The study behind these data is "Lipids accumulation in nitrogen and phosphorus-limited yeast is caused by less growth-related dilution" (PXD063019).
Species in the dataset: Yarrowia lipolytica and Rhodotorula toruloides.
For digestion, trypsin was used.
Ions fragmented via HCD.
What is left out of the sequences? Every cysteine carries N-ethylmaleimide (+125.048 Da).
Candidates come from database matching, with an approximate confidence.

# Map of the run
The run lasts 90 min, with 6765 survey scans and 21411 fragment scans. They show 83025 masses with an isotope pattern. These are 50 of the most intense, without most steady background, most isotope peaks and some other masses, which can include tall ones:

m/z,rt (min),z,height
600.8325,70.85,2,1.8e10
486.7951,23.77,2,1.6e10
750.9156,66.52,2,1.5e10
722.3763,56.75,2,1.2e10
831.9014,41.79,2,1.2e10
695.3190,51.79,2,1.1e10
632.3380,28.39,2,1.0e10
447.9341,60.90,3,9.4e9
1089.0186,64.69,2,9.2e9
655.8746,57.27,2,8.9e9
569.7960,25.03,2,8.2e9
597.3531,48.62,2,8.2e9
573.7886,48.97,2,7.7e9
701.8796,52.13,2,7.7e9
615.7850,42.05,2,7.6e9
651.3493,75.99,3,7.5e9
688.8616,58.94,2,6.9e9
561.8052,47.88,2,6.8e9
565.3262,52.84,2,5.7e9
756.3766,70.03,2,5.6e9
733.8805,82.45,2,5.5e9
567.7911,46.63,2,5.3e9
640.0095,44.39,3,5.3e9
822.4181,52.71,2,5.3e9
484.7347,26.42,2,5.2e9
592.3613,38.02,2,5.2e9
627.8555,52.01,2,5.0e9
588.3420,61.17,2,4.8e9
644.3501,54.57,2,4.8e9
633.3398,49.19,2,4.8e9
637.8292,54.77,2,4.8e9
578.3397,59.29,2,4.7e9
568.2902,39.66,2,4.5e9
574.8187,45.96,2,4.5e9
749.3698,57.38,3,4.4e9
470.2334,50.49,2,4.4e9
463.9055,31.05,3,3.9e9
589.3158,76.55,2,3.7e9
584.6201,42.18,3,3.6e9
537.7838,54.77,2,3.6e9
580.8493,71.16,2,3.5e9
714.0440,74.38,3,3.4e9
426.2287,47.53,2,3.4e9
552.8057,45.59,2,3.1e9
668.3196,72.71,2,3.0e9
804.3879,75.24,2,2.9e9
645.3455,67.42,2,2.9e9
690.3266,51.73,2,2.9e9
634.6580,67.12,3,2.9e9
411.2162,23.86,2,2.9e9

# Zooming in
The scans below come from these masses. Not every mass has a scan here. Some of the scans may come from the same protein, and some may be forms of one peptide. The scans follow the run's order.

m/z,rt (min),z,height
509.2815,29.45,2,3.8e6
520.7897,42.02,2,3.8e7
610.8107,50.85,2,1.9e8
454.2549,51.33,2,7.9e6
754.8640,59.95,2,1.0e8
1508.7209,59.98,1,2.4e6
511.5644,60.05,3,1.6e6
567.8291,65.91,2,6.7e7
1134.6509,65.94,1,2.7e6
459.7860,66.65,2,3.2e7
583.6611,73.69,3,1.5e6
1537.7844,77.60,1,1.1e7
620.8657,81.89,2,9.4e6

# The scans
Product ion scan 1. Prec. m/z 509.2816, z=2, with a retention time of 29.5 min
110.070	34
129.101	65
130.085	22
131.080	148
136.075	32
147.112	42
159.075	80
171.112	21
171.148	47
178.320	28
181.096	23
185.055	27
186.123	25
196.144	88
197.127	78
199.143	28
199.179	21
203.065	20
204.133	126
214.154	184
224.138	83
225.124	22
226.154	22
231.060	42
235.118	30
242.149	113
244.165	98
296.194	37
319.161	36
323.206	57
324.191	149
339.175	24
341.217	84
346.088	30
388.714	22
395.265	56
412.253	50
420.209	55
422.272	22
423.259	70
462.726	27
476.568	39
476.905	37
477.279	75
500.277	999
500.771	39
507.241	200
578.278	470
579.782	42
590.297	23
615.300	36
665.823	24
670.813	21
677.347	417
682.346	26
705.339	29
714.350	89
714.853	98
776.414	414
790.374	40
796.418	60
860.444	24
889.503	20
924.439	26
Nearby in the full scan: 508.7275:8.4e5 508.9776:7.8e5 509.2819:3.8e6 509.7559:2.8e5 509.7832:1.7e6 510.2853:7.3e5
Fragment ions:
m/z 129.101: y1-H2O
m/z 130.085: y1-NH3
m/z 131.080: internal AS-CO
m/z 147.112: y1
m/z 159.075: internal AS
m/z 171.112: internal VA
m/z 171.148: internal VV-CO
m/z 186.123: y2-H2O
m/z 199.143: internal VV
m/z 204.133: y2
m/z 214.154: a2
m/z 224.138: b2-H2O
m/z 225.124: b2-NH3
m/z 242.149: b2
m/z 319.161: y3
m/z 323.206: b3-H2O
m/z 324.191: b3-NH3
m/z 339.175: y7++
m/z 341.217: b3
m/z 388.714: y8++
m/z 420.209: y4
m/z 422.272: b4-H2O
m/z 423.259: b4-NH3
m/z 500.277: p-H2O++
m/z 500.771: p-NH3++
m/z 507.241: y5
m/z 578.278: y6
m/z 677.347: y7
m/z 776.414: y8
m/z 796.418: b8-H2O
m/z 889.503: y9
Top candidate: QLVVASTDGK, confident
Protein: WD40-repeat-containing domain protein (AAT19DRAFT_14438, A0A2T0ABP8)

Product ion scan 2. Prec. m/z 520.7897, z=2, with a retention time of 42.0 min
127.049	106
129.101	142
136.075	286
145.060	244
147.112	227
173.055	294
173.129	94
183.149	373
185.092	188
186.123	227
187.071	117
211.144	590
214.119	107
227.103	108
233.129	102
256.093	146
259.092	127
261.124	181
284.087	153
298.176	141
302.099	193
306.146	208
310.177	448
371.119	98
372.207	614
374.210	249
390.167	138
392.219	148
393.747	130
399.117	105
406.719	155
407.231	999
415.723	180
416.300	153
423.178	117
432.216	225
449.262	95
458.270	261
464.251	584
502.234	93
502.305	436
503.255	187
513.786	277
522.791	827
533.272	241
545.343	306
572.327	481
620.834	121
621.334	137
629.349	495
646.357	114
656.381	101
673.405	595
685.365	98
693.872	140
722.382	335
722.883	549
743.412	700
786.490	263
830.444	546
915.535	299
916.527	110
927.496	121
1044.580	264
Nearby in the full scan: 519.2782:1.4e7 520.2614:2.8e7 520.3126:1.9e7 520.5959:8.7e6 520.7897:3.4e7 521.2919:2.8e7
Fragment ions:
m/z 183.149: a2
m/z 211.144: b2
m/z 298.176: b3
m/z 372.207: y7++
m/z 406.719: y8-H2O++
m/z 415.723: y8++
m/z 464.251: y9++
m/z 533.272: y5
m/z 646.357: y6
m/z 743.412: y7
m/z 830.444: y8
m/z 927.496: y9
Top candidate: LPSPLSSPSR, likely
Protein: FGENESH: predicted gene_7.411 protein (FGENESH: predicted gene_7.411, A0A0K3CI28), if the peptide is right

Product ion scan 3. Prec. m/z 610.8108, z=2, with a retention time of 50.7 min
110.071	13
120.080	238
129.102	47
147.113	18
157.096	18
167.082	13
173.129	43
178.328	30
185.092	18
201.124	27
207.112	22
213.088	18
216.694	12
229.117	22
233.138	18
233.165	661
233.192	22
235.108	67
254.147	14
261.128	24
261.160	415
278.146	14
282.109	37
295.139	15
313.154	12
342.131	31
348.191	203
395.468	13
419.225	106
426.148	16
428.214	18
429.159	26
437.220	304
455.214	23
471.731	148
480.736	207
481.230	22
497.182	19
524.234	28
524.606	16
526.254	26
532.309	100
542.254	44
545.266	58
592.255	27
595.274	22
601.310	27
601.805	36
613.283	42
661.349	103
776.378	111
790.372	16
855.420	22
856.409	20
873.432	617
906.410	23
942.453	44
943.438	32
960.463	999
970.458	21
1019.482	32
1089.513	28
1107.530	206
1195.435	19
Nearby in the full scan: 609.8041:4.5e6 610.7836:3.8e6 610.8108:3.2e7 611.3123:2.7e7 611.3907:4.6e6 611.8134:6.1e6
Fragment ions:
m/z 120.080: imm F
m/z 129.102: y1-H2O
m/z 147.113: y1
m/z 157.096: internal SP-CO
m/z 167.082: internal SP-H2O
m/z 185.092: internal SP
m/z 207.112: internal FS-CO
m/z 213.088: internal PD
m/z 233.165: a2
m/z 235.108: internal FS
m/z 261.160: b2
m/z 342.131: internal PDE
m/z 348.191: b3
m/z 419.225: y4
m/z 428.214: y8-H2O++
m/z 429.159: internal SPDE
m/z 437.220: y8++
m/z 455.214: internal PDEL
m/z 471.731: y9-H2O++
m/z 480.736: y9++
m/z 526.254: internal PDELA
m/z 532.309: y5
m/z 542.254: b5-H2O
m/z 545.266: y10-H2O++
m/z 601.805: p-H2O++
m/z 613.283: internal PDELAS
m/z 661.349: y6
m/z 776.378: y7
m/z 855.420: b8-H2O
m/z 856.409: y8-NH3
m/z 873.432: b8
m/z 942.453: b9-H2O
m/z 943.438: y9-NH3
m/z 960.463: b9
m/z 1089.513: y10-H2O
m/z 1107.530: y10
Top candidate: IFSPDELASNK, confident
Protein: BY PROTMAP: gi|647398297|emb|CDR42071.1| RHTO0S06e09450g1_1 [Rhodosporidium toruloides] (FGENESH: predicted gene_3.560, A0A0K3CBI4)

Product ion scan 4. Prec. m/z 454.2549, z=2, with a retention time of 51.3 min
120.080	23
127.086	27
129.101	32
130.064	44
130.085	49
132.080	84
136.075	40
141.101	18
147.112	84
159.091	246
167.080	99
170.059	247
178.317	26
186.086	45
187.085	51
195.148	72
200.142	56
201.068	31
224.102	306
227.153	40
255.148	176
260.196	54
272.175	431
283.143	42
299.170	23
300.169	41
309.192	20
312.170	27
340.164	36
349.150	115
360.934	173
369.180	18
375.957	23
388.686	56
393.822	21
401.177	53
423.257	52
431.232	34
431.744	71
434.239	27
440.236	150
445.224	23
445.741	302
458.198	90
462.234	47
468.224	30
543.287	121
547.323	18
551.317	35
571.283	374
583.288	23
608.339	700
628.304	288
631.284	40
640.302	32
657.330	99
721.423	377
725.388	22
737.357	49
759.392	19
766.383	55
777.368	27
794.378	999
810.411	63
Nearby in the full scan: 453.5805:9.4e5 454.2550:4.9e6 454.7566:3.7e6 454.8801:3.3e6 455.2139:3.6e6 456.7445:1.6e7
Fragment ions:
m/z 129.101: y1-H2O
m/z 130.085: y1-NH3
m/z 136.075: imm Y
m/z 147.112: y1
m/z 159.091: imm W
m/z 260.196: y2
m/z 272.175: a2
m/z 299.170: internal IGQ
m/z 300.169: b2
m/z 349.150: internal GQY
m/z 423.257: y3
m/z 445.741: p-NH3++
m/z 462.234: internal IGQY
m/z 468.224: b4-NH3
m/z 551.317: y4
m/z 608.339: y5
m/z 631.284: b5-NH3
m/z 721.423: y6
Top candidate: WIGQYIK, confident
Protein: DNA 5'-3' helicase (AAT19DRAFT_11041, A0A2S9ZYR2)

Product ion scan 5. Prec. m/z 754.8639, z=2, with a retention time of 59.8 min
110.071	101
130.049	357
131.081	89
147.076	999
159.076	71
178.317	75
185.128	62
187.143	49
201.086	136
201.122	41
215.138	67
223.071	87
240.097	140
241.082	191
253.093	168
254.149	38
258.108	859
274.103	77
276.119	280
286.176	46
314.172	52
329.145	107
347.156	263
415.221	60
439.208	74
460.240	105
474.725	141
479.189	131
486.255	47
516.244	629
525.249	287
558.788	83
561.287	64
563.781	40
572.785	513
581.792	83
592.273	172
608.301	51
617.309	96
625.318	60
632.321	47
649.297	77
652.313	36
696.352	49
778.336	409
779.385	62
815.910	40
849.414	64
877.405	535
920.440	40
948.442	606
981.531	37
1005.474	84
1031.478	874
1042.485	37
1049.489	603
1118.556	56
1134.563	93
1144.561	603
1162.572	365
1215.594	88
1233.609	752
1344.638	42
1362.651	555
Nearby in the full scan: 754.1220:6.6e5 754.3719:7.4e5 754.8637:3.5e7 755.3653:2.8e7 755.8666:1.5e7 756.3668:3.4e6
Fragment ions:
m/z 110.071: imm H
m/z 130.049: y1-NH3
m/z 147.076: y1
m/z 185.128: internal LA
m/z 187.143: internal TL-CO
m/z 201.086: internal AE
m/z 215.138: internal TL
m/z 253.093: b2
m/z 258.108: y2-H2O
m/z 276.119: y2
m/z 286.176: internal ATL
m/z 314.172: internal LAE
m/z 329.145: y3-H2O
m/z 347.156: y3
m/z 415.221: internal TLAE
m/z 439.208: b8++
m/z 460.240: y4
m/z 474.725: b9++
m/z 479.189: b4
m/z 516.244: b10-H2O++
m/z 525.249: b10++
m/z 561.287: y5
m/z 572.785: b11-H2O++
m/z 581.792: b11++
m/z 592.273: b5
m/z 608.301: b12-H2O++
m/z 617.309: b12++
m/z 625.318: internal PEIGEV
m/z 632.321: y6
m/z 649.297: b6
m/z 778.336: b7
m/z 849.414: a8
m/z 877.405: b8
m/z 920.440: a9
m/z 948.442: b9
m/z 1031.478: b10-H2O
m/z 1049.489: b10
m/z 1144.561: b11-H2O
m/z 1162.572: b11
m/z 1215.594: b12-H2O
m/z 1233.609: b12
m/z 1344.638: b13-H2O
m/z 1362.651: b13
Top candidate: DHPEIGEVATLAEQ, confident
Protein: BY PROTMAP: gi|647398297|emb|CDR42071.1| RHTO0S06e09450g1_1 [Rhodosporidium toruloides] (FGENESH: predicted gene_3.560, A0A0K3CBI4)

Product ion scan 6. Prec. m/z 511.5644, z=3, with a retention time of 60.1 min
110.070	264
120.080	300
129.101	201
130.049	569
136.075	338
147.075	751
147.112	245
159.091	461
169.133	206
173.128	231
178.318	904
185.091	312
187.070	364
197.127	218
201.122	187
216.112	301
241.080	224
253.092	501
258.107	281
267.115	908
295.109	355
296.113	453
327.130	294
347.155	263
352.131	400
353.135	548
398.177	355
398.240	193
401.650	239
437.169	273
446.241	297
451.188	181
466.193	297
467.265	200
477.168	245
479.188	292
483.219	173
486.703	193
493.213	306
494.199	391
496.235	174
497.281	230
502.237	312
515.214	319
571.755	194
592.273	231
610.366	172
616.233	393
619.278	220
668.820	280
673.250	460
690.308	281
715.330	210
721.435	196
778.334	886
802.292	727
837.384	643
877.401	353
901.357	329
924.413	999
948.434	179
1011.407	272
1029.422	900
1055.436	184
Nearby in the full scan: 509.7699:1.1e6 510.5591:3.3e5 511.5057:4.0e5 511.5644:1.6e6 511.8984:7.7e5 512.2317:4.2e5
Against scan 5, this peptide measures about 23.96 Da heavier. The peaks in common include scan 5's b2, y1 and y3. Shifted by that mass, divided by the ion's charge: that scan's b5 to 616.233, b6 to 673.250, b7 to 802.292, b8 to 901.357, b8++ to 451.188.
Fragment ions:
m/z 110.070: imm H
m/z 130.049: y1-NH3
m/z 147.075: y1
m/z 253.092: b2
m/z 258.107: y2-H2O
m/z 347.155: y3
m/z 401.650: b7++
m/z 451.188: b8++
m/z 486.703: b9++
m/z 616.233: b5
m/z 673.250: b6
m/z 802.292: b7
m/z 901.357: b8
m/z 1055.436: b10-H2O
Top candidate: DHPEIGEVATLAEQ with an aluminium ion in place of three protons (+23.958 Da) (unlocalised), probable
Protein: BY PROTMAP: gi|647398297|emb|CDR42071.1| RHTO0S06e09450g1_1 [Rhodosporidium toruloides] (FGENESH: predicted gene_3.560, A0A0K3CBI4)

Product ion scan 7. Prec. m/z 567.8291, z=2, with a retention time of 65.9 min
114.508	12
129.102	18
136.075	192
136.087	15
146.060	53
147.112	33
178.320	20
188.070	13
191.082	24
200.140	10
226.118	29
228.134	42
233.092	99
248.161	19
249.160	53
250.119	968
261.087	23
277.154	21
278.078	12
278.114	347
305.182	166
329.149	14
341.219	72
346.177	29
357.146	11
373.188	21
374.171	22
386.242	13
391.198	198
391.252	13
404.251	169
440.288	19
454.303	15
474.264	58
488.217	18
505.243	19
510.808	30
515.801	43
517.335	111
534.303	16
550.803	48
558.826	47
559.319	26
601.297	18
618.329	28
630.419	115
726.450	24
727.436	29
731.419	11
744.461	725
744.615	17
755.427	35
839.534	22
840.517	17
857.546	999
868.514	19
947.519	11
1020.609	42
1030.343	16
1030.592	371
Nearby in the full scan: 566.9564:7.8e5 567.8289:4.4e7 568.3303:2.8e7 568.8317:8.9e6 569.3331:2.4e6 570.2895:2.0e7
Fragment ions:
m/z 129.102: y1-H2O
m/z 136.075: imm Y
m/z 147.112: y1
m/z 200.140: internal IN-CO
m/z 228.134: internal IN
m/z 248.161: y2
m/z 249.160: internal YI-CO
m/z 250.119: a2
m/z 261.087: b2-NH3
m/z 277.154: internal YI
m/z 278.114: b2
m/z 305.182: y3
m/z 341.219: internal INL
m/z 373.188: b3-H2O
m/z 374.171: b3-NH3
m/z 386.242: y4-H2O
m/z 391.198: b3
m/z 404.251: y4
m/z 440.288: internal NLIV
m/z 454.303: internal INLI
m/z 488.217: b4-NH3
m/z 505.243: b4
m/z 510.808: y9++
m/z 517.335: y5
m/z 558.826: p-H2O++
m/z 559.319: p-NH3++
m/z 601.297: b5-NH3
m/z 618.329: b5
m/z 630.419: y6
m/z 726.450: y7-H2O
m/z 727.436: y7-NH3
m/z 744.461: y7
m/z 839.534: y8-H2O
m/z 840.517: y8-NH3
m/z 857.546: y8
m/z 1020.609: y9
Top candidate: NYINLIVGTK, confident
Protein: BY PROTMAP: gi|647398297|emb|CDR42071.1| RHTO0S06e09450g1_1 [Rhodosporidium toruloides] (FGENESH: predicted gene_3.560, A0A0K3CBI4)

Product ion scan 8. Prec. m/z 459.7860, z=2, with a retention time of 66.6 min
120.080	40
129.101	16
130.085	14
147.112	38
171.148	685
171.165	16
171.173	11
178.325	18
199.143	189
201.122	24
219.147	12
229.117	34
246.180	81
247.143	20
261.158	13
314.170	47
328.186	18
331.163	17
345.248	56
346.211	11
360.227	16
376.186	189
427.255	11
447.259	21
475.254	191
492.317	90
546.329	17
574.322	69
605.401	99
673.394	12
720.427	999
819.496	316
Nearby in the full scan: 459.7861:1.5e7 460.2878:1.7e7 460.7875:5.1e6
Fragment ions:
m/z 120.080: imm F
m/z 129.101: y1-H2O
m/z 130.085: y1-NH3
m/z 147.112: y1
m/z 171.148: a2
m/z 199.143: b2
m/z 201.122: internal DI-CO
m/z 219.147: internal FV-CO
m/z 229.117: internal DI
m/z 246.180: y2
m/z 247.143: internal FV
m/z 261.158: internal IF
m/z 314.170: b3
m/z 328.186: internal VDI
m/z 345.248: y3
m/z 346.211: internal FVV
m/z 360.227: internal IFV
m/z 376.186: internal DIF
m/z 427.255: b4
m/z 475.254: internal VDIF
m/z 492.317: y4
m/z 546.329: a5
m/z 574.322: b5
m/z 605.401: y5
m/z 673.394: b6
m/z 720.427: y6
m/z 819.496: y7
Top candidate: VVDIFVVK, confident
Protein: BY PROTMAP: gi|472583548|gb|EMS21181.1| RNA splicing factor Pad-1 [Rhodosporidium toruloides NP11] gi|647396909|emb|CDR39598.1| RHTO0S04e06898g1_1 [Rhodosporidium toruloides] (FGENESH: predicted gene_1.278, A0A0K3C6Z3)

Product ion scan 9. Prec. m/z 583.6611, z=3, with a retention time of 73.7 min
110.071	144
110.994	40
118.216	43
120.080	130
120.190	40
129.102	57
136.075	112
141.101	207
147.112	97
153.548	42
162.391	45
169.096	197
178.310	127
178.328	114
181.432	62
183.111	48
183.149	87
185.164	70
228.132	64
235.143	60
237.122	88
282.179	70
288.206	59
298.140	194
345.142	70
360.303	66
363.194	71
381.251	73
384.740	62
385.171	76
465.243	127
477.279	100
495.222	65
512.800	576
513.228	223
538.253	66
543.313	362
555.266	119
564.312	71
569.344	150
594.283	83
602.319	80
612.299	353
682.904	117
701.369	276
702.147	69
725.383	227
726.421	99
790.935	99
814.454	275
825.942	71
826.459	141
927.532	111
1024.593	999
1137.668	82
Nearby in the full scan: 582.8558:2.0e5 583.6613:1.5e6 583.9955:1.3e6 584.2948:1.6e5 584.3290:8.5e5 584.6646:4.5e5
Fragment ions:
m/z 110.071: imm H
m/z 120.080: imm F
m/z 129.102: y1-H2O
m/z 141.101: a2
m/z 147.112: y1
m/z 169.096: b2
m/z 228.132: internal GAV
m/z 298.140: b3
m/z 345.142: internal AESG
m/z 381.251: internal AVLP
m/z 385.171: b4
m/z 465.243: y4
m/z 495.222: b6-H2O
m/z 512.800: y9++
m/z 513.228: b6
m/z 564.312: y5
m/z 569.344: y10++
m/z 594.283: b7-H2O
m/z 612.299: b7
m/z 682.904: y13++
m/z 701.369: y6
m/z 725.383: b8
m/z 726.421: y14++
m/z 790.935: y15++
m/z 814.454: y7
m/z 826.459: y16++
m/z 927.532: y8
m/z 1024.593: y9
m/z 1137.668: y10
Top candidate: PAESGAVLPILHVNGFK, confident
Protein: BY PROTMAP: gi|647398297|emb|CDR42071.1| RHTO0S06e09450g1_1 [Rhodosporidium toruloides] (FGENESH: predicted gene_3.560, A0A0K3CBI4)

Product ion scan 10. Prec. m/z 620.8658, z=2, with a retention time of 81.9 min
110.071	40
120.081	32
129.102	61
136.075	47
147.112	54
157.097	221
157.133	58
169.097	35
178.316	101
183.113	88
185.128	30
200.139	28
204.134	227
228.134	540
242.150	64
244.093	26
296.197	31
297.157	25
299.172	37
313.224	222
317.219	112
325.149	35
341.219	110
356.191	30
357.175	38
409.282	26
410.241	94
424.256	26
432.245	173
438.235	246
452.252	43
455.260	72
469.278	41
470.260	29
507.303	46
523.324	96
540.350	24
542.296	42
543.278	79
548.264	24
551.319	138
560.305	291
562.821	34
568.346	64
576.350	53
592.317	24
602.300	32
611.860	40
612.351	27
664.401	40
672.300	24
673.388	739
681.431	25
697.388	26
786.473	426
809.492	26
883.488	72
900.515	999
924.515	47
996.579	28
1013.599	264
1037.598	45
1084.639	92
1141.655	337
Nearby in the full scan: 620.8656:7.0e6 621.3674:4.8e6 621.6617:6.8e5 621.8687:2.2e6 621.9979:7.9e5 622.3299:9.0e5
Fragment ions:
m/z 129.102: a2
m/z 147.112: y1
m/z 157.097: b2
m/z 157.133: internal AL-CO
m/z 185.128: internal AL
m/z 200.139: a3
m/z 204.134: y2
m/z 228.134: b3
m/z 242.150: internal LQ
m/z 244.093: internal QD
m/z 299.172: internal ALN
m/z 313.224: a4
m/z 317.219: y3
m/z 341.219: b4
m/z 356.191: internal GALN
m/z 357.175: internal LQD
m/z 432.245: y4
m/z 438.235: b5-NH3
m/z 455.260: b5
m/z 469.278: internal NLLQ
m/z 470.260: internal LLQD
m/z 507.303: y9++
m/z 540.350: a6
m/z 542.296: y5-H2O
m/z 543.278: y5-NH3
m/z 551.319: b6-NH3
m/z 560.305: y5
m/z 562.821: y11-NH3++
m/z 568.346: b6
m/z 611.860: p-H2O++
m/z 612.351: p-NH3++
m/z 664.401: b7-NH3
m/z 673.388: y6
m/z 681.431: b7
m/z 786.473: y7
m/z 809.492: b8
m/z 883.488: y8-NH3
m/z 900.515: y8
m/z 924.515: b9
m/z 996.579: y9-NH3
m/z 1013.599: y9
m/z 1037.598: b10
m/z 1084.639: y10
m/z 1141.655: y11
Top candidate: VGALNLLQDLGK, confident
Protein: FGENESH: predicted gene_7.411 protein (FGENESH: predicted gene_7.411, A0A0K3CI28)

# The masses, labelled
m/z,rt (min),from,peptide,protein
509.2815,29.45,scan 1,QLVVASTDGK,WD40-repeat-containing domain protein (A0A2T0ABP8)
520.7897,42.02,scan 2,LPSPLSSPSR (uncertain),"FGENESH: predicted gene_7.411 protein (A0A0K3CI28), if the peptide is right"
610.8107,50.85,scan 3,IFSPDELASNK,BY PROTMAP: gi|647398297|emb|CDR42071.1| RHTO0S06e09450g1_1 [Rhodosporidium toruloides] (A0A0K3CBI4)
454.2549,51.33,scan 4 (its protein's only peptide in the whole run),WIGQYIK,DNA 5'-3' helicase (A0A2S9ZYR2) (rests on one peptide)
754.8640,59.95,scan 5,DHPEIGEVATLAEQ,BY PROTMAP: gi|647398297|emb|CDR42071.1| RHTO0S06e09450g1_1 [Rhodosporidium toruloides] (A0A0K3CBI4)
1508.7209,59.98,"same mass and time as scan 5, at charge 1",DHPEIGEVATLAEQ,BY PROTMAP: gi|647398297|emb|CDR42071.1| RHTO0S06e09450g1_1 [Rhodosporidium toruloides] (A0A0K3CBI4)
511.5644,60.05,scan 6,"DHPEIGEVATLAEQ, carrying an aluminium ion in place of three protons (+23.958 Da) at an undetermined site",BY PROTMAP: gi|647398297|emb|CDR42071.1| RHTO0S06e09450g1_1 [Rhodosporidium toruloides] (A0A0K3CBI4)
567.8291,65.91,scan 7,NYINLIVGTK,BY PROTMAP: gi|647398297|emb|CDR42071.1| RHTO0S06e09450g1_1 [Rhodosporidium toruloides] (A0A0K3CBI4)
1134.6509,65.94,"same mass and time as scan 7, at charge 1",NYINLIVGTK,BY PROTMAP: gi|647398297|emb|CDR42071.1| RHTO0S06e09450g1_1 [Rhodosporidium toruloides] (A0A0K3CBI4)
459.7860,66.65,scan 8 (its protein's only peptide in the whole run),VVDIFVVK,BY PROTMAP: gi|472583548|gb|EMS21181.1| RNA splicing factor Pad-1 [Rhodosporidium toruloides NP11] gi|647396909|emb|CDR39598.1| RHTO0S04e06898g1_1 [Rhodosporidium toruloides] (A0A0K3C6Z3) (rests on one peptide)
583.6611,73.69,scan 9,PAESGAVLPILHVNGFK,BY PROTMAP: gi|647398297|emb|CDR42071.1| RHTO0S06e09450g1_1 [Rhodosporidium toruloides] (A0A0K3CBI4)
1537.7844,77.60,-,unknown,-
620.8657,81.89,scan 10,VGALNLLQDLGK,FGENESH: predicted gene_7.411 protein (A0A0K3CI28)

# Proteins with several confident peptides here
- Scans 3, 5, 6, 7 and 9: 4 peptides of BY PROTMAP: gi|647398297|emb|CDR42071.1| RHTO0S06e09450g1_1 [Rhodosporidium toruloides] (FGENESH: predicted gene_3.560, A0A0K3CBI4). These scans cover residues 232-248, 471-481, 629-638 and 853-866 of its 866 residues.